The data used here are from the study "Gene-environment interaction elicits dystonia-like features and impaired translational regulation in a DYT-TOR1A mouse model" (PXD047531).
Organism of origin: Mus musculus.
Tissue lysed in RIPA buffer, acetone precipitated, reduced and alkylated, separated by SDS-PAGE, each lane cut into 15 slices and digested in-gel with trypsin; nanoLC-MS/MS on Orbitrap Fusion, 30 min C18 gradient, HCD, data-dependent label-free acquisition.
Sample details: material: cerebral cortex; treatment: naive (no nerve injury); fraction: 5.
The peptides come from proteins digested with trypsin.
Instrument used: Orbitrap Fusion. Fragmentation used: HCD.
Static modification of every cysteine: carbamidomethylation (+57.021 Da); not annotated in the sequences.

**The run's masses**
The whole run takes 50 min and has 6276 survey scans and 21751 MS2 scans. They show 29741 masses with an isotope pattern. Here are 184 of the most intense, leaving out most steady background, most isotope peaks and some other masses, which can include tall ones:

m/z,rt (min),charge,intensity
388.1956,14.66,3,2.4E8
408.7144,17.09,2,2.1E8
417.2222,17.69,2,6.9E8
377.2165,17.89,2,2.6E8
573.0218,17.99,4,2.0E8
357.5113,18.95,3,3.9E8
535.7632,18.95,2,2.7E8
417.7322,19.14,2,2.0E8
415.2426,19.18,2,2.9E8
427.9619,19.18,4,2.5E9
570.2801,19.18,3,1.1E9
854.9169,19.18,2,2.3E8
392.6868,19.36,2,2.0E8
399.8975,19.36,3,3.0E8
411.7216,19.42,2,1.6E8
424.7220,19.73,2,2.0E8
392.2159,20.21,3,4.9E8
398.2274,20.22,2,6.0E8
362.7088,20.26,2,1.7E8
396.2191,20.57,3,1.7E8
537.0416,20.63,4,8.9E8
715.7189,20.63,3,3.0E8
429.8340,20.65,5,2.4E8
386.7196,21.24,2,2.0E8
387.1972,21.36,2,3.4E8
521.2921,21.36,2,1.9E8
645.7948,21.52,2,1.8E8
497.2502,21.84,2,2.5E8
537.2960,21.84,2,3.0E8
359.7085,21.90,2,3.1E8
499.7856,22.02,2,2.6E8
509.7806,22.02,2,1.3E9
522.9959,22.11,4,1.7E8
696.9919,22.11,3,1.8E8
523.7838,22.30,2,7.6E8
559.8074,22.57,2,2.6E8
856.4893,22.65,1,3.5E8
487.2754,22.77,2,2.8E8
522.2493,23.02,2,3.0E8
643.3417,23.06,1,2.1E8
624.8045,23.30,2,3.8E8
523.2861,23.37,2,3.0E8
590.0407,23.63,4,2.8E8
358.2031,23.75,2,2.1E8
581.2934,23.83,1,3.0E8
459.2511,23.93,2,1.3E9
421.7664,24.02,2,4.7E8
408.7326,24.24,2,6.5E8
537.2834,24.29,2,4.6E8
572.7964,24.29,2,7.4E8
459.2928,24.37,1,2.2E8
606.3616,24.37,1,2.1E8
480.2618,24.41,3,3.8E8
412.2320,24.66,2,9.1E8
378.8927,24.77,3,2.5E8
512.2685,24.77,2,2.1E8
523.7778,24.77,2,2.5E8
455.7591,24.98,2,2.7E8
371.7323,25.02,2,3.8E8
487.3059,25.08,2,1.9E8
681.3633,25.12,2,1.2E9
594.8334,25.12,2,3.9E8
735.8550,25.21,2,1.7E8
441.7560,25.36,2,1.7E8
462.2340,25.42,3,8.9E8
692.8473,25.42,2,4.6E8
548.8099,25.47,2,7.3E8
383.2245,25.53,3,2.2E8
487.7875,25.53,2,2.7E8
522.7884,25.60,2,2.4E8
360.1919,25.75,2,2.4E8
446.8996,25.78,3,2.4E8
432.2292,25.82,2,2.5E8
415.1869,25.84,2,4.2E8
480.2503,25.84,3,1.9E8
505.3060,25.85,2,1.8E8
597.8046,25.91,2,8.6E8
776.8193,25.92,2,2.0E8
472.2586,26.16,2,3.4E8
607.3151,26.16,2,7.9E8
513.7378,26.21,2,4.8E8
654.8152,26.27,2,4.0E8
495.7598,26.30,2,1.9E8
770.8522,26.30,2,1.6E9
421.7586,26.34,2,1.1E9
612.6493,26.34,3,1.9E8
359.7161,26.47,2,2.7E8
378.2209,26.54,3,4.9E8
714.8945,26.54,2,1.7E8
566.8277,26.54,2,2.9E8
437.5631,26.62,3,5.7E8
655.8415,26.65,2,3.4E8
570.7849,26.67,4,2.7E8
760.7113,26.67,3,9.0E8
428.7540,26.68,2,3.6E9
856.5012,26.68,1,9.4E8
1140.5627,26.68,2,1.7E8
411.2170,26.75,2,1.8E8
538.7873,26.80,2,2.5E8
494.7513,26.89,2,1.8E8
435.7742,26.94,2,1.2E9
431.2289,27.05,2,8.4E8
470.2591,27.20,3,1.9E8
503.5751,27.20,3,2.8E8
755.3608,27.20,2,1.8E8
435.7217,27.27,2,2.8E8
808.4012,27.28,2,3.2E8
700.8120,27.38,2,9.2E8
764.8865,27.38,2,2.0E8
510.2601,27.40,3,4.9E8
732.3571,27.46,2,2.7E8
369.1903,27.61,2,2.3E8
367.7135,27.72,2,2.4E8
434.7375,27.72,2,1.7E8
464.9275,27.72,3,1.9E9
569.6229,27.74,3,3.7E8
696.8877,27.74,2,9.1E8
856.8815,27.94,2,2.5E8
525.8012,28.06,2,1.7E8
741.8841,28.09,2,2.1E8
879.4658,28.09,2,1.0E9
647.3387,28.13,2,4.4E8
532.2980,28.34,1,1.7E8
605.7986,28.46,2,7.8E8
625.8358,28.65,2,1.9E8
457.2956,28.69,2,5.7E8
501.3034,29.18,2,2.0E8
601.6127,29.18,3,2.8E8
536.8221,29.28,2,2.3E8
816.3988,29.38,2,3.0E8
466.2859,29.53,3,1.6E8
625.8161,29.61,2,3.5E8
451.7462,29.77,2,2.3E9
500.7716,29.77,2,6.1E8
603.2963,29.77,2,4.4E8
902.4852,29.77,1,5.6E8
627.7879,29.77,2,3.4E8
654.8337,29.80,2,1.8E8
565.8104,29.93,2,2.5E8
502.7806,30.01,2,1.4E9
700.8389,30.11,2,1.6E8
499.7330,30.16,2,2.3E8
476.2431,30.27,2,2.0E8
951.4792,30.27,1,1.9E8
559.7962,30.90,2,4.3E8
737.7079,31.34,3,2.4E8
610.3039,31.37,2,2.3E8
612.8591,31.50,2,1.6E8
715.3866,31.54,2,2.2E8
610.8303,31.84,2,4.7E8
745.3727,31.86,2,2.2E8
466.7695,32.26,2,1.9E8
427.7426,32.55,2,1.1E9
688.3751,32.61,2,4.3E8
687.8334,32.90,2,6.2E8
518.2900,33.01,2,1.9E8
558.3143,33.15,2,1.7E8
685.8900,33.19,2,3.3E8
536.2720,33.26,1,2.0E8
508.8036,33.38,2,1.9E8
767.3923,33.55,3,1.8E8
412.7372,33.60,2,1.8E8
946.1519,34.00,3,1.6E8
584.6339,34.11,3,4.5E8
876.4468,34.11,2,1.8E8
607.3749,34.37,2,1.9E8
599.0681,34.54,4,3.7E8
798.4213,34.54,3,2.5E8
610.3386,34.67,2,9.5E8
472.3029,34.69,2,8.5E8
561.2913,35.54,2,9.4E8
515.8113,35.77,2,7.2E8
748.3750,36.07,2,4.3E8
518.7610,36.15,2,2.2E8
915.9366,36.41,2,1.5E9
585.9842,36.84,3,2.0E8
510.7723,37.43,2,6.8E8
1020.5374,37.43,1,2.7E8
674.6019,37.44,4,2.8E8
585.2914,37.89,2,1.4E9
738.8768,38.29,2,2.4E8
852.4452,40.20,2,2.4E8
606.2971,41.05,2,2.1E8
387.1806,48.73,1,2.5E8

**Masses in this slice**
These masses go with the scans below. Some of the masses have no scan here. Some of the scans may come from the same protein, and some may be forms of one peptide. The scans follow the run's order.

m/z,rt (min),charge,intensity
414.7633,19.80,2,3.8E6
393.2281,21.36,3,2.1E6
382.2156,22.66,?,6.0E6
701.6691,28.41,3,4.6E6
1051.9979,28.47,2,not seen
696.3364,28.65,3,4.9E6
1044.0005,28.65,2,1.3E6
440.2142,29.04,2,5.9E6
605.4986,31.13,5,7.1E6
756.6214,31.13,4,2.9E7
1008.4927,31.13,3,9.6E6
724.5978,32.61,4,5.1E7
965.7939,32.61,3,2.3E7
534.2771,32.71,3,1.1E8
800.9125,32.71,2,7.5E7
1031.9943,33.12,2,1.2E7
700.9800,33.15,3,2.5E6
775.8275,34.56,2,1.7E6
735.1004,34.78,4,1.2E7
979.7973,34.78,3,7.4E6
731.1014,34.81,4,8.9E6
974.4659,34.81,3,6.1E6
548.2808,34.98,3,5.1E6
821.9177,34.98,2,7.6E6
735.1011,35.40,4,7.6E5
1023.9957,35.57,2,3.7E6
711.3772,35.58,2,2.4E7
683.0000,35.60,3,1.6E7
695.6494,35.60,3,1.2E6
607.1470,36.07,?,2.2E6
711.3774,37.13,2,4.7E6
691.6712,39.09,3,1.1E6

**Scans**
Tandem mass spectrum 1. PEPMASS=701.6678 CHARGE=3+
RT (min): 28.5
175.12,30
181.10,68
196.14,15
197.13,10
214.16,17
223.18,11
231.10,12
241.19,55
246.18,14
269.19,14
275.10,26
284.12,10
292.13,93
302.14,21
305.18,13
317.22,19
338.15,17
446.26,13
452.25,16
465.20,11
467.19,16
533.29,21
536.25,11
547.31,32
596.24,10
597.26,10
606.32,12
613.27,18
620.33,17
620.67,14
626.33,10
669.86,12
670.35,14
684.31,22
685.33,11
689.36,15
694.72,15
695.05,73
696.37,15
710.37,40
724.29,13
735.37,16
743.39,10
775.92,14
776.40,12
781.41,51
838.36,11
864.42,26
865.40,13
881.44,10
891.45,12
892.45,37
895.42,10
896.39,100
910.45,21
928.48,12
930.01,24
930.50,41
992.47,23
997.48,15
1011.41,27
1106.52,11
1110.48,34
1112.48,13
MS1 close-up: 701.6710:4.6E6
What each peak is: 241.19 = a2, 781.41 = y7, 710.37 = y6, 892.45 = y8-H2O, 547.31 = y5, 864.42 = b7, 992.47 = b8, 302.14 = internal TEA, 910.45 = y8, 317.22 = y3, 735.37 = b6, 997.48 = y9, 269.19 = b2, 246.18 = y2, 446.26 = y4, 606.32 = b5, 1106.52 = b9, 284.12 = internal TEA-H2O
Possible identities: {"(+42.01)-LLEAHEEQNSEAYTEAVK": "80%"}
Protein: Beta-soluble NSF attachment protein (Napb, P28663), if the peptide is right

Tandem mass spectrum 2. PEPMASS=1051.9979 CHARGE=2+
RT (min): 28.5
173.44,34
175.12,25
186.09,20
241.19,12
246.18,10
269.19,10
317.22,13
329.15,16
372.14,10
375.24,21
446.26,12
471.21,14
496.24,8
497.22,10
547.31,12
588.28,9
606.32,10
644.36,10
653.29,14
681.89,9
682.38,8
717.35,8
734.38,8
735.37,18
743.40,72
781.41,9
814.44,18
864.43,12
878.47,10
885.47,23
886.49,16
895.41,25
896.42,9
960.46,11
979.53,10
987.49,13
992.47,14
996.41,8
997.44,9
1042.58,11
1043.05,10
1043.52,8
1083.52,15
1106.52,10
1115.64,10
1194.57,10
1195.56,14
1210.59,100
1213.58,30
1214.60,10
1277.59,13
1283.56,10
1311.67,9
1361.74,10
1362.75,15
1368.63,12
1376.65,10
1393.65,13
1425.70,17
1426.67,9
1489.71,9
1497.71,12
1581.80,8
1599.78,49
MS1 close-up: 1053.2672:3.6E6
What each peak is: 735.37 = b6, 992.47 = b8, 653.29 = b11-NH3(2+), 1393.65 = b12, 317.22 = y3, 446.26 = y4, 864.43 = b7, 1368.63 = y12, 241.19 = a2, 547.31 = y5, 606.32 = b5, 269.19 = b2, 1106.52 = b9, 246.18 = y2, 588.28 = b10-H2O(2+), 781.41 = y7, 717.35 = b6-H2O
Possible identities: {"(+42.01)-LLEAHEEQNSEAYTEAVK": "80%"}
Protein: Beta-soluble NSF attachment protein (Napb, P28663), if the peptide is right

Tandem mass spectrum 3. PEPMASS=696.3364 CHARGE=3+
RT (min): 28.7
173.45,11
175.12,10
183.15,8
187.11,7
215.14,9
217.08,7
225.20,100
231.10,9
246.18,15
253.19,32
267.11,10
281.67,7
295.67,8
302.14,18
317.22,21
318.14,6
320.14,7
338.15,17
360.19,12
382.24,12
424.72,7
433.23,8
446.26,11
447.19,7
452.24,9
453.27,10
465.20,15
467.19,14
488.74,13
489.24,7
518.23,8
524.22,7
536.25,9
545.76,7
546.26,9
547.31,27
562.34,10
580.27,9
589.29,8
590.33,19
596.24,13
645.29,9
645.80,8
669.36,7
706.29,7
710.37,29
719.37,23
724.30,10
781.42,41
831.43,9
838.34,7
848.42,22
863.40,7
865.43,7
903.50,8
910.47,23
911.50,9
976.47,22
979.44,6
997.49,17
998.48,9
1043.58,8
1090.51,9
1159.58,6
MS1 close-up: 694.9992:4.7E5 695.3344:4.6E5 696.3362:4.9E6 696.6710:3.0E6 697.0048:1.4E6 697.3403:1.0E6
What each peak is: 225.20 = a2, 781.42 = y7, 253.19 = b2, 710.37 = y6, 547.31 = y5, 719.37 = b6, 910.47 = y8, 848.42 = b7, 976.47 = b8, 317.22 = y3, 590.33 = b5, 302.14 = internal TEA, 338.15 = internal EAH, 997.49 = y9, 246.18 = y2, 467.19 = internal EAHE, 488.74 = b8(2+), 382.24 = b3, 360.19 = b6(2+), 446.26 = y4, 453.27 = b4, 562.34 = a5, 267.11 = internal HE, 580.27 = b10-H2O(2+), 546.26 = b9(2+) isotope, 231.10 = internal TE, 1090.51 = b9, 645.29 = b11-NH3(2+), 295.67 = b5(2+), 424.72 = b7(2+), 320.14 = internal EAH-H2O, 545.76 = b9(2+), 217.08 = internal SE
Possible identities: {"(+26.02)-LLEAHEEQNSEAYTEAVK": "85%"}
Protein: Beta-soluble NSF attachment protein (Napb, P28663)

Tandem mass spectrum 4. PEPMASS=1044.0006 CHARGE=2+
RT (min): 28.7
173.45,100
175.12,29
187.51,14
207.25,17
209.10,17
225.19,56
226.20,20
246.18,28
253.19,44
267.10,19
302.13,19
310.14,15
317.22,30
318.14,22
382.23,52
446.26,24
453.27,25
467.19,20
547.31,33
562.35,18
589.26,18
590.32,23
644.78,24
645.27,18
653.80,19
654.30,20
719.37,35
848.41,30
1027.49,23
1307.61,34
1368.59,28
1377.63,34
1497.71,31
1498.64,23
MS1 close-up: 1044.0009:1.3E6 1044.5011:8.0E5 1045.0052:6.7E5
The same neutral mass as scan 3, at another charge and at about the same time. Shared peaks include scan 3's b4, b5, b6, b7, y2, y3, y4 and y5.
What each peak is: 225.19 = a2, 382.23 = b3, 253.19 = b2, 719.37 = b6, 1377.63 = b12, 547.31 = y5, 317.22 = y3, 848.41 = b7, 246.18 = y2, 453.27 = b4, 446.26 = y4, 644.78 = b11-H2O(2+), 590.32 = b5, 654.30 = b11(2+) isotope, 467.19 = internal EAHE, 653.80 = b11(2+), 302.13 = internal TEA, 209.10 = internal AH
Possible identities: {"(+26.02)-LLEAHEEQNSEAYTEAVK": "90%"}
Protein: Beta-soluble NSF attachment protein (Napb, P28663)

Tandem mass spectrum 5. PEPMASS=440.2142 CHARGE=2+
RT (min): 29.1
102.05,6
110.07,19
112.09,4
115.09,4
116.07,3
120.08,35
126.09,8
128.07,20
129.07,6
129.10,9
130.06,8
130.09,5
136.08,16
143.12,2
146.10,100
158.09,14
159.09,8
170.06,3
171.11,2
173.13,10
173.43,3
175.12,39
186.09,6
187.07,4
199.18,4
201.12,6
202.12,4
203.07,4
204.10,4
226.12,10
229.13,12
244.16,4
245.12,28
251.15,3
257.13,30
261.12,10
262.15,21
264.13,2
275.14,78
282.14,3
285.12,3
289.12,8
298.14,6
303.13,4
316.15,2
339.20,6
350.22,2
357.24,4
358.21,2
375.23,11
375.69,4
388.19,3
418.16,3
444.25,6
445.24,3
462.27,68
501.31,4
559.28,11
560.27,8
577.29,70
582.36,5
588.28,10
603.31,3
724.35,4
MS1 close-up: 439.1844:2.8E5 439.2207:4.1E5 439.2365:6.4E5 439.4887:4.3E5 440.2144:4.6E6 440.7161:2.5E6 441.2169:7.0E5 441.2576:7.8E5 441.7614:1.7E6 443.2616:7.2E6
What each peak is: 275.14 = a2, 577.29 = y5, 462.27 = y4, 175.12 = y1, 120.08 = imm. F, 245.12 = y2-NH3, 262.15 = y2, 128.07 = a1, 158.09 = y1-NH3, 559.28 = y5-H2O, 375.23 = y3, 173.13 = internal SI-CO, 102.05 = imm. E, 201.12 = internal SI, 444.25 = y4-H2O, 203.07 = internal DS, 112.09 = imm. R-NH3, 303.13 = b2, 285.12 = b2-H2O, 445.24 = y4-NH3, 418.16 = b3, 358.21 = y3-NH3
Possible identities: {"(+26.02)-EFDSISR": "85%"}
Protein: Beta-soluble NSF attachment protein (Napb, P28663)

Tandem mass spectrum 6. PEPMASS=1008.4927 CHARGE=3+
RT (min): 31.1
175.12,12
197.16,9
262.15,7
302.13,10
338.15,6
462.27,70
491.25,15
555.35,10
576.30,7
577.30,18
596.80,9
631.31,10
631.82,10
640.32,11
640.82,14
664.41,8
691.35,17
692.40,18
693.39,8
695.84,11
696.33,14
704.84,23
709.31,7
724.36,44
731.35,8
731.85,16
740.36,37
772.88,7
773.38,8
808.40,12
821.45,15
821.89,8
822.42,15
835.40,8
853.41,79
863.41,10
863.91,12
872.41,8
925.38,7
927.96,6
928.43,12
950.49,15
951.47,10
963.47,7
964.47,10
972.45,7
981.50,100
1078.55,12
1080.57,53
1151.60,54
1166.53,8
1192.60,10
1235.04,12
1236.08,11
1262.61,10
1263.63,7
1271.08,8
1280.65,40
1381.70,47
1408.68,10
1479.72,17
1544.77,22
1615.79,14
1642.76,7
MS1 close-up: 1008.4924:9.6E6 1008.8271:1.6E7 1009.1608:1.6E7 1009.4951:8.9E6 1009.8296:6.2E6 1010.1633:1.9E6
Against scan 5, this peptide measures about 2144.04 Da heavier. Recurring here: that scan's y1, y2, y4 and y5.
What each peak is: 981.50 = y8, 853.41 = y7, 462.27 = y4, 1151.60 = y10, 1080.57 = y9, 1381.70 = y12, 724.36 = y6, 1280.65 = y11, 740.36 = b13(2+), 704.84 = b12(2+), 1544.77 = y13, 692.40 = b6, 577.30 = y5, 1479.72 = b13, 691.35 = y12(2+), 731.85 = b13-NH3(2+), 821.45 = b7, 950.49 = b8, 491.25 = y8(2+), 696.33 = b12-NH3(2+), 1615.79 = y14, 640.82 = y11(2+), 863.91 = b15-NH3(2+), 175.12 = y1, 1078.55 = b9, 808.40 = y14(2+), 928.43 = b16-NH3(2+), 1235.04 = y21(2+), 640.32 = b11(2+), 695.84 = b12-H2O(2+), 631.82 = b11-NH3(2+), 964.47 = y8-NH3, 1192.60 = b10, 1408.68 = b12, 555.35 = b5, 1262.61 = b11-NH3, 863.41 = b15-H2O(2+), 631.31 = b11-H2O(2+), 302.13 = internal TEA, 596.80 = b10(2+), 821.89 = b14(2+), 835.40 = y7-H2O, 664.41 = a6, 773.38 = y13(2+) isotope, 731.35 = b13-H2O(2+), 872.41 = b15(2+), 1166.53 = y20(2+), 972.45 = b17(2+), 576.30 = y10(2+), 262.15 = y2, 772.88 = y13(2+), 1642.76 = b14, 1263.63 = y11-NH3, 338.15 = internal EAH
Possible identities: {"KLLEAHEEQNSEAYTEAVKEFDSISR": "99%"}
Protein: Beta-soluble NSF attachment protein (Napb, P28663)

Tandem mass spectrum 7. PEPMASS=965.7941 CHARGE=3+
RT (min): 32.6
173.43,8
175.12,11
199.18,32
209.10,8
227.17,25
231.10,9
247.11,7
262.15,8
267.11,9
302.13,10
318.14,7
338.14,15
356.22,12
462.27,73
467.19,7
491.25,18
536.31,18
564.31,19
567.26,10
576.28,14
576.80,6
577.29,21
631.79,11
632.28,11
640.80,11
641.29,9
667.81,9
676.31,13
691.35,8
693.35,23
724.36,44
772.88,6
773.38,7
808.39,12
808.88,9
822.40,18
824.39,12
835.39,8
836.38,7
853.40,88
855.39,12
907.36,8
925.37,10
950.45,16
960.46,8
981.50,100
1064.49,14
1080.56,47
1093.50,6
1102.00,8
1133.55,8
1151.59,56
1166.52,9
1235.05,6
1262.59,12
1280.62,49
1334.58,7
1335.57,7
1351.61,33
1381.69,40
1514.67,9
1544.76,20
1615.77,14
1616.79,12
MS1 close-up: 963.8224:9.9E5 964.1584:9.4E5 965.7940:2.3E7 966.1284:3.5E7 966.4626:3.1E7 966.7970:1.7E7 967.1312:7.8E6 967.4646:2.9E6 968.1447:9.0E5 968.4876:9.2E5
Relative to scan 6, the neutral mass is about 128.10 Da lighter. Shared peaks include that scan's y12, y12(2+), y13, y13(2+), y14, y14(2+), y20(2+) and y21(2+). Moved by the same mass: that scan's b6 to 564.31 (b5 here), b7 to 693.35 (b6 here), b8 to 822.40 (b7 here), b9 to 950.45 (b8 here), b10 to 1064.49 (b9 here).
What each peak is: 981.50 = y8, 853.40 = y7, 462.27 = y4, 1151.59 = y10, 1080.56 = y9, 724.36 = y6, 1381.69 = y12, 1351.61 = b12, 199.18 = a2, 227.17 = b2, 693.35 = b6, 577.29 = y5, 1544.76 = y13, 564.31 = b5, 536.31 = a5, 491.25 = y8(2+), 822.40 = b7, 950.45 = b8, 338.14 = internal EAH, 1615.77 = y14, 1064.49 = b9, 676.31 = b12(2+), 808.39 = y14(2+), 356.22 = b3, 640.80 = b11(2+), 175.12 = y1, 632.28 = b11-NH3(2+), 631.79 = b11-H2O(2+), 567.26 = b10-H2O(2+), 302.13 = internal TEA, 1166.52 = y20(2+), 231.10 = internal TE, 1514.67 = b13, 667.81 = b12-NH3(2+), 267.11 = internal HE, 209.10 = internal AH, 262.15 = y2, 1102.00 = y19(2+), 691.35 = y12(2+), 835.39 = y7-H2O, 773.38 = y13(2+) isotope, 467.19 = internal EAHE, 836.38 = y7-NH3, 1335.57 = b12-NH3 isotope, 1334.58 = b12-NH3, 772.88 = y13(2+), 1093.50 = y19-NH3(2+), 1235.05 = y21(2+)
Possible identities: {"LLEAHEEQNSEAYTEAVKEFDSISR": "99%"}
Protein: Beta-soluble NSF attachment protein (Napb, P28663)

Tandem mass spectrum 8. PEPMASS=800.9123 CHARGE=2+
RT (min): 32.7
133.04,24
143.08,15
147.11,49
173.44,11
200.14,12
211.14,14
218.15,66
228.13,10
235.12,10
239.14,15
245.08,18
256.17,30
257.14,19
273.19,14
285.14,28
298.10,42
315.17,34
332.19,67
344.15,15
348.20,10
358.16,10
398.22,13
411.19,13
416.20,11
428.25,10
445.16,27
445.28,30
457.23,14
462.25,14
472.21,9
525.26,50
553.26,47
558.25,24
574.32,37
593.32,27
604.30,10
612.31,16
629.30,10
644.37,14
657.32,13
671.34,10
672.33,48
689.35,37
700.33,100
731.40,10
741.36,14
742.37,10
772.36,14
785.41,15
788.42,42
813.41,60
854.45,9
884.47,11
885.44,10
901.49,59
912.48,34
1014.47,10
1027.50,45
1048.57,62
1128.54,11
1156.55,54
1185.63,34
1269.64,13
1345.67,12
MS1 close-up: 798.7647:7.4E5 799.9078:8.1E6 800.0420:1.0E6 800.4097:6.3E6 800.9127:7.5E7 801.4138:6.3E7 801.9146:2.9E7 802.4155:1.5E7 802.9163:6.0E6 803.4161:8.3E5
What each peak is: 700.33 = b6, 332.19 = y3, 218.15 = y2, 1048.57 = y9, 813.41 = b7, 1156.55 = b10, 525.26 = a5, 147.11 = y1, 672.33 = a6, 553.26 = b5, 1027.50 = b9, 298.10 = internal CH, 788.42 = y7, 689.35 = y6, 574.32 = y5, 315.17 = y3-NH3, 912.48 = b8, 1185.63 = y10, 445.28 = y4, 256.17 = b3, 285.14 = internal HF, 593.32 = y10(2+), 133.04 = imm. C(cam), 558.25 = internal LCHF, 245.08 = internal DE, 143.08 = b2, 785.41 = a7, 344.15 = internal VDE, 457.23 = internal IVDE, 398.22 = internal HFI, 1269.64 = b11, 200.14 = y2-H2O, 884.47 = y8-NH3, 416.20 = b4, 671.34 = y6-H2O, 228.13 = internal LN, 358.16 = internal DEL, 472.21 = internal DELN
Possible identities: {"AALCHFIVDELNAK": "99%"}
Protein: Beta-soluble NSF attachment protein (Napb, P28663)

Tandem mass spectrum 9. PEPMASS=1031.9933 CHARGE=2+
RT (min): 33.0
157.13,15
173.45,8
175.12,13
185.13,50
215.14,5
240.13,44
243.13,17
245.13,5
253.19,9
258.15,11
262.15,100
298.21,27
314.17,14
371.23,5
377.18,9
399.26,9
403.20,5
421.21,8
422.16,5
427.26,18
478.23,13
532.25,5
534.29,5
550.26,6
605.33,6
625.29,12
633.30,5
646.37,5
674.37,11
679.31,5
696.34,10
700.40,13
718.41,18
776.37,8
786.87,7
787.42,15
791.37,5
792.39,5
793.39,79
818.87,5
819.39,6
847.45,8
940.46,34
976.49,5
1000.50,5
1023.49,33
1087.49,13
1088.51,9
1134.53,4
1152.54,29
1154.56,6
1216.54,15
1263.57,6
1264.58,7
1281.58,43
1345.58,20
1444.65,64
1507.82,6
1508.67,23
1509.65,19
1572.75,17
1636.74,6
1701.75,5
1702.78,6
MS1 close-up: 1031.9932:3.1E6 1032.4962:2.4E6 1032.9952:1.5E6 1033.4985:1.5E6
What each peak is: 262.15 = y2, 793.39 = y7, 1444.65 = y12-CH4SO, 185.13 = b2, 240.13 = internal EK-H2O, 1281.58 = y11-CH4SO, 940.46 = y8, 1023.49 = precursor-NH3(2+), 1152.54 = y10-CH4SO, 298.21 = b3, 1345.58 = y11, 718.41 = b6, 427.26 = b4, 1572.75 = y13-CH4SO, 243.13 = internal LE, 1216.54 = y10, 157.13 = a2, 314.17 = internal ALE, 175.12 = y1, 1087.49 = y9, 478.23 = y4, 700.40 = b6-H2O, 625.29 = y5, 258.15 = internal EK, 696.34 = y6, 399.26 = a4, 377.18 = y3, 776.37 = y7-NH3, 847.45 = b7, 786.87 = y13-CH4SO(2+), 1636.74 = y13, 976.49 = b8, 532.25 = internal PAFTD, 371.23 = internal LEK, 245.13 = y2-NH3, 534.29 = internal LEKY, 679.31 = y6-NH3, 215.14 = internal LE-CO, 818.87 = y13(2+), 422.16 = internal YEE
Possible identities: {"LALEKYEEM(+15.99)FPAFTDSR": "99%"}
Protein: Beta-soluble NSF attachment protein (Napb, P28663)

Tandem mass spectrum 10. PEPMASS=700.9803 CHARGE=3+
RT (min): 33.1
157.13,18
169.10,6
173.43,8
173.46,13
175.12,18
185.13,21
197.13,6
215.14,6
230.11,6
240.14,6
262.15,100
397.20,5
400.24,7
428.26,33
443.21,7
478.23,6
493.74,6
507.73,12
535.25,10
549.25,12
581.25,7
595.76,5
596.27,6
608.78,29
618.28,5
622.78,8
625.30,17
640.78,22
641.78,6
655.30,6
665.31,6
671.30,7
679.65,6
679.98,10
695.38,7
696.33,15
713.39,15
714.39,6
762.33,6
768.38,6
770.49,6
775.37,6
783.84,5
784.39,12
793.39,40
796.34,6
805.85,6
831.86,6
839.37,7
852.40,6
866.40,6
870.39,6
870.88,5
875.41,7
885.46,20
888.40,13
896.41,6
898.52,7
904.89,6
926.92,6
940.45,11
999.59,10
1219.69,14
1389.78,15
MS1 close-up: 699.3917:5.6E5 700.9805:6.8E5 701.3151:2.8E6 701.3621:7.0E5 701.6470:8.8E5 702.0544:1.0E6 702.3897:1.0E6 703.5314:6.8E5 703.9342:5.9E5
Compared with scan 9, the neutral mass is about 37.95 Da heavier. Shared peaks include that scan's b2, y1, y2, y4, y5, y6, y7 and y8.
What each peak is: 262.15 = y2, 793.39 = y7, 185.13 = b2, 157.13 = a2, 175.12 = y1, 625.30 = y5, 696.33 = y6, 507.73 = b8(2+), 940.45 = y8, 535.25 = y9-H2O(2+), 679.98 = precursor-CH4SO(3+) isotope, 581.25 = b9(2+), 443.21 = b7(2+), 775.37 = y7-H2O, 478.23 = y4, 679.65 = precursor-CH4SO(3+), 169.10 = internal PA, 397.20 = y7(2+)
Possible identities: {"LALEKYEEM(+15.99)FPAFTDSR plus a calcium ion in place of two protons (+37.947 Da), site not determined": "90%"}
Protein: Beta-soluble NSF attachment protein (Napb, P28663)

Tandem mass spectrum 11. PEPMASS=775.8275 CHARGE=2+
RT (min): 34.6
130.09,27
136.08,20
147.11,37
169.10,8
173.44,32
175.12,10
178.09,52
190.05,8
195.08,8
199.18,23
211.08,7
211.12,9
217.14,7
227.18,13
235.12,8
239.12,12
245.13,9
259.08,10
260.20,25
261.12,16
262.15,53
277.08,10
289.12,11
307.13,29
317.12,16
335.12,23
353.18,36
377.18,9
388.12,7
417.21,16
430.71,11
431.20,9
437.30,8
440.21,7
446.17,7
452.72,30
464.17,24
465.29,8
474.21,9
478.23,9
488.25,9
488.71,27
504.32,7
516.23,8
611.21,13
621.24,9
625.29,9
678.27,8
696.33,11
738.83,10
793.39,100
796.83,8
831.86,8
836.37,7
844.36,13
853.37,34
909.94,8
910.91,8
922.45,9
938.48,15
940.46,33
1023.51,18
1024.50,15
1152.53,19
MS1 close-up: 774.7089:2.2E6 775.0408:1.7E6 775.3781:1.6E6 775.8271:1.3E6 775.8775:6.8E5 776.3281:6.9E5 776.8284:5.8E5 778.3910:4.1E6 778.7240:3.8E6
Relative to scan 9, this peptide measures about 512.33 Da lighter. Shared peaks include scan 9's y1, y2, y3, y4, y5, y6, y7 and y8. Moved by the same mass: scan 9's b7 to 335.12 (b2 here).
What each peak is: 793.39 = y7, 262.15 = y2, 178.09 = a1, 940.46 = y8, 307.13 = a2, 464.17 = b3, 335.12 = b2, 136.08 = imm. Y, 1152.53 = y10-CH4SO, 317.12 = b2-H2O, 611.21 = b4, 696.33 = y6, 175.12 = y1, 478.23 = y4, 922.45 = y8-H2O, 625.29 = y5, 377.18 = y3
Possible identities: {"(+42.01)-YEEM(+15.99)FPAFTDSR": "90%"}
Protein: Beta-soluble NSF attachment protein (Napb, P28663)

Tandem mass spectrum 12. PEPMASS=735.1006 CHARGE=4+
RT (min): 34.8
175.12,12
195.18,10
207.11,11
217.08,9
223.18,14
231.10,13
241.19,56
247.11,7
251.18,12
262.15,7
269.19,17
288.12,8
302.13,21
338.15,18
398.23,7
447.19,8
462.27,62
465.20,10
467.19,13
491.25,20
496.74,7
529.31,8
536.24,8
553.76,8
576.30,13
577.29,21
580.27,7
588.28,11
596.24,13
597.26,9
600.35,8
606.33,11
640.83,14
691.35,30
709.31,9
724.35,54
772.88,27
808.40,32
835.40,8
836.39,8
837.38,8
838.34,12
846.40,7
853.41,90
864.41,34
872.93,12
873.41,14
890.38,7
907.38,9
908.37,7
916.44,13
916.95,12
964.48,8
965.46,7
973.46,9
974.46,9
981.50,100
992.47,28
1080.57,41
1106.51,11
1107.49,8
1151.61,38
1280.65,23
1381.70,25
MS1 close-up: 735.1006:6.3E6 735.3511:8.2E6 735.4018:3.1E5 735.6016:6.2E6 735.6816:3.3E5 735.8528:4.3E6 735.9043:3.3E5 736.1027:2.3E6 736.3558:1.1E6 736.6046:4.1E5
Against scan 7, this peptide measures about 42.01 Da heavier. The peaks in common include scan 7's y8, y8(2+), y9, y10, y12, y12(2+), y13(2+) and y14(2+). Moved by the same mass: scan 7's b2 to 269.19, b3 to 398.23, b5 to 606.33, b7 to 864.41, b8 to 992.47.
What each peak is: 981.50 = y8, 853.41 = y7, 462.27 = y4, 241.19 = a2, 1080.57 = y9, 1151.61 = y10, 864.41 = b7, 808.40 = y14(2+), 691.35 = y12(2+), 992.47 = b8, 772.88 = y13(2+), 1381.70 = y12, 1280.65 = y11, 577.29 = y5, 302.13 = internal TEA, 491.25 = y8(2+), 338.15 = internal EAH, 269.19 = b2, 640.83 = y11(2+), 576.30 = y10(2+), 467.19 = internal EAHE, 916.44 = y16(2+), 231.10 = internal TE, 872.93 = y15(2+), 175.12 = y1, 251.18 = b2-H2O, 1106.51 = b9, 606.33 = b5, 465.20 = internal EAYT, 974.46 = b8-H2O, 973.46 = y17(2+), 217.08 = internal SE, 835.40 = y7-H2O, 288.12 = internal SEA, 964.48 = y8-NH3, 553.76 = b9(2+), 262.15 = y2, 398.23 = b3, 496.74 = b8(2+), 846.40 = b7-H2O
Possible identities: {"(+42.01)-LLEAHEEQNSEAYTEAVKEFDSISR": "80%"}
Protein: Beta-soluble NSF attachment protein (Napb, P28663), if the peptide is right

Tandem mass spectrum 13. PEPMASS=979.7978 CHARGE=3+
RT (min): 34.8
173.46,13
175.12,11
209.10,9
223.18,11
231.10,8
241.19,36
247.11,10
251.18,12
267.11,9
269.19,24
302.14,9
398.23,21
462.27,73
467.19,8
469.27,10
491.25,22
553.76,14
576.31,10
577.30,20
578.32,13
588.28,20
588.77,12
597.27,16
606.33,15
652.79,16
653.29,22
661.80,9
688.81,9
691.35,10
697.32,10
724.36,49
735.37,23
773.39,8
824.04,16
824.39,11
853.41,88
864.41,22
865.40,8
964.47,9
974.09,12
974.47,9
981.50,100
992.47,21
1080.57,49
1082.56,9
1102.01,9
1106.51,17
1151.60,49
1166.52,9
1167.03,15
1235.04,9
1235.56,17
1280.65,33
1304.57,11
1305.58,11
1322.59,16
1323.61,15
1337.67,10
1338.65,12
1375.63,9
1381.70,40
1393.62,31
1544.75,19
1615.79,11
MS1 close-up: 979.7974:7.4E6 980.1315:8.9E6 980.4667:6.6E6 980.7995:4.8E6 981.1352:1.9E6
Relative to scan 7, this peptide measures about 42.01 Da heavier. Recurring here: that scan's y9, y10, y12, y12(2+), y13, y14, y19(2+) and y20(2+). Moved by the same mass: that scan's b2 to 269.19, b3 to 398.23, b5 to 606.33, b6 to 735.37, b7 to 864.41.
What each peak is: 981.50 = y8, 853.41 = y7, 462.27 = y4, 724.36 = y6, 1151.60 = y10, 1080.57 = y9, 1381.70 = y12, 241.19 = a2, 1280.65 = y11, 1393.62 = b12, 269.19 = b2, 735.37 = b6, 864.41 = b7, 491.25 = y8(2+), 653.29 = b11-NH3(2+), 992.47 = b8, 398.23 = b3, 577.30 = y5, 588.28 = b10-H2O(2+), 1544.75 = y13, 1106.51 = b9, 1322.59 = b11, 652.79 = b11-H2O(2+), 597.27 = b10(2+), 606.33 = b5, 1167.03 = y20(2+) isotope, 553.76 = b9(2+), 588.77 = b10-NH3(2+), 251.18 = b2-H2O, 175.12 = y1, 1615.79 = y14, 1305.58 = b11-NH3, 1304.57 = b11-H2O, 576.31 = y10(2+), 469.27 = b4, 691.35 = y12(2+), 697.32 = b12(2+), 267.11 = internal HE, 1102.01 = y19(2+), 1375.63 = b12-H2O, 688.81 = b12-NH3(2+), 302.14 = internal TEA, 661.80 = b11(2+), 964.47 = y8-NH3, 974.47 = b8-H2O, 209.10 = internal AH, 1166.52 = y20(2+), 231.10 = internal TE
Possible identities: {"(+42.01)-LLEAHEEQNSEAYTEAVKEFDSISR": "85%"}
Protein: Beta-soluble NSF attachment protein (Napb, P28663)

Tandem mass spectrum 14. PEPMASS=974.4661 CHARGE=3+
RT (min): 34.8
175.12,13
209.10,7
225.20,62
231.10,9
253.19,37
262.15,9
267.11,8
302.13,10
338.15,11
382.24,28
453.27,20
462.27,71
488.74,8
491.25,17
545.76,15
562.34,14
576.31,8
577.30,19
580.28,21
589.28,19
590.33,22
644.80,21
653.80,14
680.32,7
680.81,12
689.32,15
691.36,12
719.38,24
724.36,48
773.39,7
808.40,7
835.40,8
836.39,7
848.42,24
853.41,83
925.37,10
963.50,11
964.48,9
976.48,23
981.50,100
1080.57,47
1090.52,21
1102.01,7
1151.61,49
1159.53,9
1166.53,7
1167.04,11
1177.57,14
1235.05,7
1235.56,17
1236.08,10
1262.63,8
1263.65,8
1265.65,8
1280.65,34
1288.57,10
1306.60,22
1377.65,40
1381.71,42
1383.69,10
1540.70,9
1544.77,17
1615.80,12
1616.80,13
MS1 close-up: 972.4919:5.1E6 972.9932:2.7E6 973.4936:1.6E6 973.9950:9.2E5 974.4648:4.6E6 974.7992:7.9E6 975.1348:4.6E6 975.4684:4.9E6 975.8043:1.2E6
Compared with scan 7, this peptide measures about 26.02 Da heavier. The peaks in common include that scan's y10, y12, y12(2+), y13, y14, y14(2+), y19(2+) and y20(2+). Shifted by that mass: that scan's b2 to 253.19, b3 to 382.24, b5 to 590.33, b6 to 719.38, b7 to 848.42.
What each peak is: 981.50 = y8, 853.41 = y7, 462.27 = y4, 225.20 = a2, 1151.61 = y10, 724.36 = y6, 1080.57 = y9, 1381.71 = y12, 1377.65 = b12, 253.19 = b2, 1280.65 = y11, 382.24 = b3, 719.38 = b6, 848.42 = b7, 976.48 = b8, 590.33 = b5, 1306.60 = b11, 644.80 = b11-H2O(2+), 1090.52 = b9, 580.28 = b10-H2O(2+), 453.27 = b4, 589.28 = b10(2+), 577.30 = y5, 491.25 = y8(2+), 1544.77 = y13, 689.32 = b12(2+), 545.76 = b9(2+), 653.80 = b11(2+), 562.34 = a5, 175.12 = y1, 1616.80 = y14 isotope, 691.36 = y12(2+), 1615.80 = y14, 680.81 = b12-NH3(2+), 1167.04 = y20(2+) isotope, 338.15 = internal EAH, 963.50 = y8-H2O, 302.13 = internal TEA, 1288.57 = b11-H2O, 964.48 = y8-NH3, 231.10 = internal TE, 262.15 = y2, 1159.53 = b10-H2O, 1540.70 = b13, 267.11 = internal HE, 576.31 = y10(2+), 1262.63 = y11-H2O, 488.74 = b8(2+), 835.40 = y7-H2O, 1102.01 = y19(2+), 808.40 = y14(2+), 209.10 = internal AH, 680.32 = b12-H2O(2+), 1166.53 = y20(2+), 836.39 = y7-NH3
Possible identities: {"(+26.02)-LLEAHEEQNSEAYTEAVKEFDSISR": "85%"}
Protein: Beta-soluble NSF attachment protein (Napb, P28663)

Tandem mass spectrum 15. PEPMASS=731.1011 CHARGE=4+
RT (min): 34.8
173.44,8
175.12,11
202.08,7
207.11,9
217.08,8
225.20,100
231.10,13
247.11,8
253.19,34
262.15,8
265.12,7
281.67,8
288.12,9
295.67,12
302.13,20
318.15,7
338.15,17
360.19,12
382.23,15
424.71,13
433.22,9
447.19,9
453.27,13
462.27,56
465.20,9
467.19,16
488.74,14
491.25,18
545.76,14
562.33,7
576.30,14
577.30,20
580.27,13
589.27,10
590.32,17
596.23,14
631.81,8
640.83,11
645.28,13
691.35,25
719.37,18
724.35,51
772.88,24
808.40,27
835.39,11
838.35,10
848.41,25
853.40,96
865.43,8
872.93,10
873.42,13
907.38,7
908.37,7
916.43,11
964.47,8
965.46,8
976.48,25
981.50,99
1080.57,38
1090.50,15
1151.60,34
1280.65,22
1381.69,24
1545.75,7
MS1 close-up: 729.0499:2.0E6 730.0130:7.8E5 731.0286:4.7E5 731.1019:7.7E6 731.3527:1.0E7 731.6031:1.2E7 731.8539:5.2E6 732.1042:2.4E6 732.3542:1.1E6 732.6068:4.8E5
The same neutral mass as scan 14, at another charge and at about the same time. Recurring here: that scan's y8(2+), y9, y10, y10(2+), y11, y12, y12(2+) and y14(2+).
What each peak is: 225.20 = a2, 981.50 = y8, 853.40 = y7, 462.27 = y4, 724.35 = y6, 1080.57 = y9, 1151.60 = y10, 253.19 = b2, 808.40 = y14(2+), 691.35 = y12(2+), 848.41 = b7, 976.48 = b8, 1381.69 = y12, 772.88 = y13(2+), 1280.65 = y11, 577.30 = y5, 302.13 = internal TEA, 491.25 = y8(2+), 719.37 = b6, 338.15 = internal EAH, 590.32 = b5, 382.23 = b3, 1090.50 = b9, 545.76 = b9(2+), 488.74 = b8(2+), 576.30 = y10(2+), 580.27 = b10-H2O(2+), 424.71 = b7(2+), 453.27 = b4, 231.10 = internal TE, 645.28 = b11-NH3(2+), 295.67 = b5(2+), 360.19 = b6(2+), 640.83 = y11(2+), 916.43 = y16(2+), 835.39 = y7-H2O, 175.12 = y1, 872.93 = y15(2+), 589.27 = b10(2+), 465.20 = internal EAYT, 288.12 = internal SEA, 262.15 = y2, 217.08 = internal SE, 964.47 = y8-NH3, 247.11 = internal YT-H2O, 202.08 = internal NS, 265.12 = internal YT, 562.33 = a5
Possible identities: {"(+26.02)-LLEAHEEQNSEAYTEAVKEFDSISR": "90%"}
Protein: Beta-soluble NSF attachment protein (Napb, P28663)

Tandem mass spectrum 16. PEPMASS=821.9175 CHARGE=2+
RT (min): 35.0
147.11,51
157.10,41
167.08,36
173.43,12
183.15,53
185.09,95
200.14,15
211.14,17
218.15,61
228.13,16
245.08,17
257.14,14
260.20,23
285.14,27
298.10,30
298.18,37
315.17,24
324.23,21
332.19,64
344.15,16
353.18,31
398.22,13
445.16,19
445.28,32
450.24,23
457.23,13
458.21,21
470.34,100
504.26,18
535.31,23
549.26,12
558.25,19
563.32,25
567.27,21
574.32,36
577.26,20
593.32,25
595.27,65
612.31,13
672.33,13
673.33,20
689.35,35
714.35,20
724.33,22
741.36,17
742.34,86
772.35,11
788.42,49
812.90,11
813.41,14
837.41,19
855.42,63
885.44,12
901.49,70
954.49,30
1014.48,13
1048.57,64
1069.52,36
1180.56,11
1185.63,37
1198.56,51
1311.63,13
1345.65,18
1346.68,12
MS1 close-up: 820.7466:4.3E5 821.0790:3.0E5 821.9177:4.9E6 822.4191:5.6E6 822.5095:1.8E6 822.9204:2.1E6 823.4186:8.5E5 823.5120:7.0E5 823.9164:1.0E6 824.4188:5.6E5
Against scan 8, this peptide measures about 42.01 Da heavier. The peaks in common include scan 8's y3, y4, y5, y6, y7, y9, y10 and y10(2+). Shifted by that mass: that scan's b2 to 185.09, b3 to 298.18, b4 to 458.21, b5 to 595.27, b6 to 742.34.
What each peak is: 185.09 = b2, 742.34 = b6, 901.49 = y8, 595.27 = b5, 1048.57 = y9, 332.19 = y3, 855.42 = b7, 218.15 = y2, 147.11 = y1, 1198.56 = b10, 788.42 = y7, 157.10 = a2, 1185.63 = y10, 298.18 = b3, 574.32 = y5, 1069.52 = b9, 167.08 = b2-H2O, 689.35 = y6, 445.28 = y4, 298.10 = internal CH, 954.49 = b8, 285.14 = internal HF, 593.32 = y10(2+), 724.33 = b6-H2O, 567.27 = a5, 458.21 = b4, 577.26 = b5-H2O, 673.33 = y11(2+), 714.35 = a6, 445.16 = internal CHF, 837.41 = b7-H2O, 1345.65 = y11, 245.08 = internal DE, 344.15 = internal VDE, 228.13 = internal LN, 200.14 = y2-H2O, 257.14 = internal HF-CO, 813.41 = precursor-NH3(2+), 457.23 = internal IVDE, 398.22 = internal HFI, 1311.63 = b11, 672.33 = y6-NH3, 1180.56 = b10-H2O
Possible identities: {"(+42.01)-AALCHFIVDELNAK": "90%"}
Protein: Beta-soluble NSF attachment protein (Napb, P28663)

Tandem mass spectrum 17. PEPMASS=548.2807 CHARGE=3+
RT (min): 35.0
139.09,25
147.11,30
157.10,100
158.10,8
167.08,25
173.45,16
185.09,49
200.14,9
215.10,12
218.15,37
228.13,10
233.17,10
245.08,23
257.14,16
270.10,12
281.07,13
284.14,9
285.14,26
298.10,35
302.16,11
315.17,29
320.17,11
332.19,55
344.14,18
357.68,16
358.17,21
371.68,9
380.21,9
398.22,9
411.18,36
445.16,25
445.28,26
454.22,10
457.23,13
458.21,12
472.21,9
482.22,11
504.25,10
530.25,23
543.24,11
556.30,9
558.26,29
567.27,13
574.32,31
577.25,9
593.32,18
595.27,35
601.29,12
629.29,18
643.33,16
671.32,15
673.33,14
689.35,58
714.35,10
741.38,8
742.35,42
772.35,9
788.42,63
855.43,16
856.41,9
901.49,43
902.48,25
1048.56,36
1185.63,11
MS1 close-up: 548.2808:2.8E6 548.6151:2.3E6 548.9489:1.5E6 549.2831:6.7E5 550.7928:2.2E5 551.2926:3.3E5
Same neutral mass as scan 16, in a different charge state and at about the same time. The peaks in common include that scan's y5, y6, y7, y8, y9, y10, y10(2+) and y11(2+).
What each peak is: 157.10 = a2, 788.42 = y7, 689.35 = y6, 332.19 = y3, 185.09 = b2, 901.49 = y8, 742.35 = b6, 218.15 = y2, 1048.56 = y9, 411.18 = internal LCH, 298.10 = internal CH, 595.27 = b5, 574.32 = y5, 147.11 = y1, 315.17 = y3-NH3, 285.14 = internal HF, 445.28 = y4, 445.16 = internal CHF, 167.08 = b2-H2O, 245.08 = internal DE, 593.32 = y10(2+), 344.14 = internal VDE, 855.43 = b7, 257.14 = internal HF-CO, 673.33 = y11(2+), 567.27 = a5, 457.23 = internal IVDE, 458.21 = b4, 270.10 = internal CH-CO, 215.10 = internal VD, 482.22 = internal ALCH, 1185.63 = y10, 228.13 = internal LN, 577.25 = b5-H2O, 200.14 = y2-H2O, 371.68 = b6(2+), 398.22 = internal HFI, 556.30 = y5-H2O
Possible identities: {"(+42.01)-AALCHFIVDELNAK": "85%"}
Protein: Beta-soluble NSF attachment protein (Napb, P28663)

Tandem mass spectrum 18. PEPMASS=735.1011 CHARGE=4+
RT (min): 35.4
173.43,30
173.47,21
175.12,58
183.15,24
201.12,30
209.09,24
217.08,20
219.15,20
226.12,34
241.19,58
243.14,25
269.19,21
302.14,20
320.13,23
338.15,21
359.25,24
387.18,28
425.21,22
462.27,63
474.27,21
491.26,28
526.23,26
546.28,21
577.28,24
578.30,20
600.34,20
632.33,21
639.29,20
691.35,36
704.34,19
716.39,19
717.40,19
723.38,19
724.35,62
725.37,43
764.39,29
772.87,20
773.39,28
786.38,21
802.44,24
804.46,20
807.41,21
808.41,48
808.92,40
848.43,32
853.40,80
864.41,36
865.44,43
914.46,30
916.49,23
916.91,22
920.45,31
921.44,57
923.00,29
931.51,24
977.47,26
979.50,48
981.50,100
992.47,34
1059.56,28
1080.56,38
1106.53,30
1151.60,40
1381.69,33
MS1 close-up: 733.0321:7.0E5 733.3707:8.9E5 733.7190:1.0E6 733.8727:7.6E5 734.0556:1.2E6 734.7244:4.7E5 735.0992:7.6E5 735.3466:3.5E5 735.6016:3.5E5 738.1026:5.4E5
The same neutral mass as scan 13, at another charge. The peaks in common include scan 13's y6, y7, y8, y8(2+), y9, y10, y12 and y12(2+).
What each peak is: 981.50 = y8, 853.40 = y7, 462.27 = y4, 724.35 = y6, 175.12 = y1, 241.19 = a2, 808.41 = y14(2+), 1151.60 = y10, 1080.56 = y9, 691.35 = y12(2+), 864.41 = b7, 992.47 = b8, 1381.69 = y12, 201.12 = internal SI, 1106.53 = b9, 491.26 = y8(2+), 577.28 = y5, 269.19 = b2, 338.15 = internal EAH, 217.08 = internal SE, 772.87 = y13(2+)
Possible identities: {"(+42.01)-LLEAHEEQNSEAYTEAVKEFDSISR": "80%"}
Protein: Beta-soluble NSF attachment protein (Napb, P28663), if the peptide is right

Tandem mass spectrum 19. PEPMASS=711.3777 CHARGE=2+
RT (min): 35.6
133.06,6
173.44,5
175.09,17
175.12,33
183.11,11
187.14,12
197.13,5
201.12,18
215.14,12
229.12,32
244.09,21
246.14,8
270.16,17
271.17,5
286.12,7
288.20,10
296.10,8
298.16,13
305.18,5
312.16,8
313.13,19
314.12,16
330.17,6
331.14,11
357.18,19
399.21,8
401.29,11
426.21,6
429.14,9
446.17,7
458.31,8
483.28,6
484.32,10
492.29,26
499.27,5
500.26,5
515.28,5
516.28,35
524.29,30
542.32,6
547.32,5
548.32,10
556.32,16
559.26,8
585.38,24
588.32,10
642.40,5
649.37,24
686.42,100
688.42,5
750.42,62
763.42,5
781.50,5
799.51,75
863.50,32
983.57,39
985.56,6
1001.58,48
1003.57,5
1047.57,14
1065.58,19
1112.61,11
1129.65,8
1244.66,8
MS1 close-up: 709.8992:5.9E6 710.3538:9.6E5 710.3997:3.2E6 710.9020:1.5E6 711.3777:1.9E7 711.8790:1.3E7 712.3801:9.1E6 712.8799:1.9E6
What each peak is: 686.42 = y6-CH4SO, 799.51 = y7-CH4SO, 750.42 = y6, 1001.58 = y8-CH4SO, 175.12 = y1, 863.50 = y7, 229.12 = b2, 524.29 = y8-H2O(2+), 649.37 = y5, 585.38 = y5-CH4SO, 357.18 = b3, 1065.58 = y8, 201.12 = a2, 1047.57 = y8-H2O, 401.29 = y3, 484.32 = y4-CH4SO, 548.32 = y4, 288.20 = y2, 588.32 = y9-H2O(2+), 1244.66 = y10-CH4SO, 559.26 = b4, 446.17 = internal DQW(+15.99), 271.17 = y2-NH3
Possible identities: {"LDQW(+15.99)LTTM(+15.99)LLR": "90%"}
Protein: Beta-soluble NSF attachment protein (Napb, P28663) (or a close relative)

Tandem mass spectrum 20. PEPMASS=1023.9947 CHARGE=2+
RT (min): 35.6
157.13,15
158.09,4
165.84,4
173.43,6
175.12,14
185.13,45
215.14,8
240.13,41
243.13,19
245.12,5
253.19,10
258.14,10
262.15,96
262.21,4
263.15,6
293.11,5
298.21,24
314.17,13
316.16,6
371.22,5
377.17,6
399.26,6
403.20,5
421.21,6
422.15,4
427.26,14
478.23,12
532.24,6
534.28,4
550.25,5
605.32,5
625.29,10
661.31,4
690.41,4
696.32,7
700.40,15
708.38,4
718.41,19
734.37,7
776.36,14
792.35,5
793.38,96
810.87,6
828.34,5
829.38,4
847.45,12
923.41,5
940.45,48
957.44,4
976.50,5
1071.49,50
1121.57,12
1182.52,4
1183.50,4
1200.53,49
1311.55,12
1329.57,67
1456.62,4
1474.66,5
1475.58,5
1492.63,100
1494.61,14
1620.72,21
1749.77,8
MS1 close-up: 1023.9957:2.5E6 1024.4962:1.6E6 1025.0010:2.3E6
Compared with scan 9, this peptide measures about 16.00 Da lighter. Recurring here: scan 9's y1, y2, y3, y4, y5, y6, y7 and y8. Moved by the same mass, divided by the ion's charge: that scan's y9 to 1071.49, y10 to 1200.53, y11 to 1329.57, y13 to 1620.72, y13(2+) to 810.87.
What each peak is: 1492.63 = y12, 793.38 = y7, 262.15 = y2, 1329.57 = y11, 1071.49 = y9, 1200.53 = y10, 940.45 = y8, 185.13 = b2, 240.13 = internal EK-H2O, 298.21 = b3, 1620.72 = y13, 243.13 = internal LE, 718.41 = b6, 157.13 = a2, 700.40 = b6-H2O, 776.36 = y7-NH3, 175.12 = y1, 427.26 = b4, 314.17 = internal ALE, 847.45 = b7, 478.23 = y4, 1311.55 = y11-H2O, 625.29 = y5, 258.14 = internal EK, 215.14 = internal LE-CO, 1749.77 = y14, 696.32 = y6, 421.21 = internal EKY, 377.17 = y3, 532.24 = internal PAFTD, 810.87 = y13(2+), 245.12 = y2-NH3, 923.41 = y15-NH3(2+), 403.20 = internal EKY-H2O, 1475.58 = y12-NH3, 293.11 = internal YE, 976.50 = b8, 1182.52 = y10-H2O, 158.09 = y1-NH3, 1183.50 = y10-NH3, 422.15 = internal YEE, 690.41 = a6
Possible identities: {"LALEKYEEMFPAFTDSR": "99%"}
Protein: Beta-soluble NSF attachment protein (Napb, P28663)

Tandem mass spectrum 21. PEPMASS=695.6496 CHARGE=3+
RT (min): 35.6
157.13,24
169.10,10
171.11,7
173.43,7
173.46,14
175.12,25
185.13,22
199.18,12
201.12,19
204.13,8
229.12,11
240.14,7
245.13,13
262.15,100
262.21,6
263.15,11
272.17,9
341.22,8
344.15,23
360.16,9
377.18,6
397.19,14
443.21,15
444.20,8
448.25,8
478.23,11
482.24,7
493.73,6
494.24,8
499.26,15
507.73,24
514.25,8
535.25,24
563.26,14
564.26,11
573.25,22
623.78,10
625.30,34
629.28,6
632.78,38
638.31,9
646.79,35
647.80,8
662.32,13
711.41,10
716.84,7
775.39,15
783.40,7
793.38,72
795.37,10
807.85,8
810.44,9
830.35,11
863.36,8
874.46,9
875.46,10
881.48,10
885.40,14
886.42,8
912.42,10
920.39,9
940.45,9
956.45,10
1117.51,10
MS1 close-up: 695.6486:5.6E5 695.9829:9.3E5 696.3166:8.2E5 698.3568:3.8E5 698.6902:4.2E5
Compared with scan 10, the neutral mass is about 15.99 Da lighter. The peaks in common include scan 10's b8(2+), y1, y2, y4, y5, y7, y7(2+) and y8. Moved by the same mass, divided by the ion's charge: scan 10's b9(2+) to 573.25.
What each peak is: 262.15 = y2, 793.38 = y7, 646.79 = b10(2+), 625.30 = y5, 175.12 = y1, 157.13 = a2, 507.73 = b8(2+), 573.25 = b9(2+), 185.13 = b2, 443.21 = b7(2+), 885.40 = b7, 397.19 = y7(2+), 245.13 = y2-NH3, 478.23 = y4, 169.10 = internal PA, 795.37 = b13-H2O(2+), 360.16 = y3-NH3, 940.45 = y8, 377.18 = y3
Possible identities: {"LALEKYEEMFPAFTDSR with a calcium ion in place of two protons (+37.947 Da); the site is not settled": "90%"}
Protein: Beta-soluble NSF attachment protein (Napb, P28663)

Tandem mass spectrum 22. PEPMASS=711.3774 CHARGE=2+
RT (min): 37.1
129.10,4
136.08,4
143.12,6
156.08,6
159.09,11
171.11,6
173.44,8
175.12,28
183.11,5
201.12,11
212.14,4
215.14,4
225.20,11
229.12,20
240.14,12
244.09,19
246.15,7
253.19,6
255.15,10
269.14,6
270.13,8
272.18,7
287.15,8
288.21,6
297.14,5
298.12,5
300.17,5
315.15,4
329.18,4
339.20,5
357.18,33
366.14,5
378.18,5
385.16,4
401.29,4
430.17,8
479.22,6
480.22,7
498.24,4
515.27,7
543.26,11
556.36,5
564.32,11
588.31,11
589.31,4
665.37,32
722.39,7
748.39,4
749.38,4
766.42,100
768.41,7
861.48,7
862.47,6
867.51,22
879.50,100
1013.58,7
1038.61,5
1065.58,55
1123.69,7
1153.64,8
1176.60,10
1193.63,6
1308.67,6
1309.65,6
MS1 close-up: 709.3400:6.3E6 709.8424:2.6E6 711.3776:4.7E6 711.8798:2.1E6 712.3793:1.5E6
The same precursor as scan 19, but 2 min later. A modification may sit on another residue here, which would move the fragments between the two sites. Recurring here: scan 19's b2, b3, y1, y2, y3 and y8.
What each peak is: 879.50 = y7, 766.42 = y6, 1065.58 = y8, 357.18 = b3, 665.37 = y5, 175.12 = y1, 229.12 = b2, 244.09 = internal DQ, 201.12 = a2, 588.31 = y9-H2O(2+), 159.09 = imm. W, 564.32 = y4, 543.26 = b4, 1176.60 = y9-NH3, 287.15 = internal QW-CO, 430.17 = internal DQW, 861.48 = y7-H2O, 1193.63 = y9, 479.22 = internal LTTM(+31.99), 288.21 = y2, 1308.67 = y10, 862.47 = y7-NH3, 366.14 = internal TTM(+31.99), 401.29 = y3, 329.18 = a3, 315.15 = internal QW, 749.38 = y6-NH3, 215.14 = internal LT, 748.39 = y6-H2O
Possible identities: {"LDQWLTTM(+31.99)LLR": "90%"}
Protein: Beta-soluble NSF attachment protein (Napb, P28663) (or a close relative)

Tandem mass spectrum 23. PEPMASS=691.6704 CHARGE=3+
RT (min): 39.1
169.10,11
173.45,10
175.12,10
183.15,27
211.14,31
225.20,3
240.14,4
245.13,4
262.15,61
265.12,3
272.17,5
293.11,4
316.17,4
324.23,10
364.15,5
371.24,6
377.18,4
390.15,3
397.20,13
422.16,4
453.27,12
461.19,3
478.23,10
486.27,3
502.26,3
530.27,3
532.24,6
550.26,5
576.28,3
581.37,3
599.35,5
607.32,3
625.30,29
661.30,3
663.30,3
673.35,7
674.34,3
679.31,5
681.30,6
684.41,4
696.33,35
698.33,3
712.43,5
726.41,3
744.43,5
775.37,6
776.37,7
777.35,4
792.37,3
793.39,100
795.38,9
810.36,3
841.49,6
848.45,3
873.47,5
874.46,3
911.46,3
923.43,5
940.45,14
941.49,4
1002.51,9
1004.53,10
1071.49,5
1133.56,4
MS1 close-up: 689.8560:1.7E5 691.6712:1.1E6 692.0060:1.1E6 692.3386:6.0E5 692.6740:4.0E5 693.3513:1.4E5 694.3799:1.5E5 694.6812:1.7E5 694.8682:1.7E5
Compared with scan 20, the neutral mass is about 26.01 Da heavier. Shared peaks include scan 20's y1, y2, y3, y5, y6, y7, y8 and y9. Moved by the same mass: scan 20's b2 to 211.14, b3 to 324.23, b4 to 453.27, b6 to 744.43, b7 to 873.47.
What each peak is: 793.39 = y7, 262.15 = y2, 696.33 = y6, 211.14 = b2, 625.30 = y5, 183.15 = a2, 940.45 = y8, 397.20 = y7(2+), 453.27 = b4, 169.10 = internal PA, 324.23 = b3, 175.12 = y1, 1002.51 = b8, 775.37 = y7-H2O, 532.24 = internal PAFTD, 364.15 = internal FTD, 744.43 = b6, 923.43 = y8-NH3, 1071.49 = y9, 873.47 = b7, 245.13 = y2-NH3, 377.18 = y3, 1133.56 = b9, 316.17 = internal FPA, 422.16 = internal YEE, 461.19 = y4-NH3, 581.37 = b5
Possible identities: {"(+26.02)-LALEKYEEMFPAFTDSR": "90%"}
Protein: Beta-soluble NSF attachment protein (Napb, P28663)

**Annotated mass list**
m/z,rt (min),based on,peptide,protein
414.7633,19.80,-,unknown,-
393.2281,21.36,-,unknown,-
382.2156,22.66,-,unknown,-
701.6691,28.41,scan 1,(+42.01)-LLEAHEEQNSEAYTEAVK (uncertain),"Napb, if the peptide is right"
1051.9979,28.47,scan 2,(+42.01)-LLEAHEEQNSEAYTEAVK (uncertain),"Napb, if the peptide is right"
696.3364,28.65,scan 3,(+26.02)-LLEAHEEQNSEAYTEAVK,Napb
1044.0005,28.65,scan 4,(+26.02)-LLEAHEEQNSEAYTEAVK,Napb
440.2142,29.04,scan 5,(+26.02)-EFDSISR,Napb
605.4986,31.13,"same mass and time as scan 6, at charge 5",KLLEAHEEQNSEAYTEAVKEFDSISR,Napb
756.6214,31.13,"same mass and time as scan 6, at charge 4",KLLEAHEEQNSEAYTEAVKEFDSISR,Napb
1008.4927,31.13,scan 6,KLLEAHEEQNSEAYTEAVKEFDSISR,Napb
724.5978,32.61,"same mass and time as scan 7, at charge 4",LLEAHEEQNSEAYTEAVKEFDSISR,Napb
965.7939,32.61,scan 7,LLEAHEEQNSEAYTEAVKEFDSISR,Napb
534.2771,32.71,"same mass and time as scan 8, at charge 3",AALCHFIVDELNAK,Napb
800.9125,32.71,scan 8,AALCHFIVDELNAK,Napb
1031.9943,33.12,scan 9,LALEKYEEM(+15.99)FPAFTDSR,Napb
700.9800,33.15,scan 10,LALEKYEEM(+15.99)FPAFTDSR with a calcium ion in place of two protons (+37.947 Da); the site is not settled,Napb
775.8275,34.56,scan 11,(+42.01)-YEEM(+15.99)FPAFTDSR,Napb
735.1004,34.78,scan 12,(+42.01)-LLEAHEEQNSEAYTEAVKEFDSISR (uncertain),"Napb, if the peptide is right"
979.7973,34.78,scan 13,(+42.01)-LLEAHEEQNSEAYTEAVKEFDSISR,Napb
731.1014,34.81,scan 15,(+26.02)-LLEAHEEQNSEAYTEAVKEFDSISR,Napb
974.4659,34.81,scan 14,(+26.02)-LLEAHEEQNSEAYTEAVKEFDSISR,Napb
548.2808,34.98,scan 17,(+42.01)-AALCHFIVDELNAK,Napb
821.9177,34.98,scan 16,(+42.01)-AALCHFIVDELNAK,Napb
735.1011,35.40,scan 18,(+42.01)-LLEAHEEQNSEAYTEAVKEFDSISR (uncertain),"Napb, if the peptide is right"
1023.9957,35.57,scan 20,LALEKYEEMFPAFTDSR,Napb
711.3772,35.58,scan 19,LDQW(+15.99)LTTM(+15.99)LLR,Napb (or a close relative)
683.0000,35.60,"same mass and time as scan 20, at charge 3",LALEKYEEMFPAFTDSR,Napb
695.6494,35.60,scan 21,"LALEKYEEMFPAFTDSR and a calcium ion in place of two protons (+37.947 Da), position not fixed by the fragments",Napb
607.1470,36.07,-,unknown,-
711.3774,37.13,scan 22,LDQWLTTM(+31.99)LLR,Napb (or a close relative)
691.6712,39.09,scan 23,(+26.02)-LALEKYEEMFPAFTDSR,Napb

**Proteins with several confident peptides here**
- Scans 3, 4, 5, 6, 7, 8, 9, 10, 11, 13, 14, 15, 16, 17, 19, 20, 21, 22 and 23: 8 peptides of Beta-soluble NSF attachment protein (Napb, P28663). These scans cover residues 209-239 and 246-282 of its 298 residues. 1 of the peptides could also come from a close relative. Scans 1, 2, 12 and 18 may belong here too.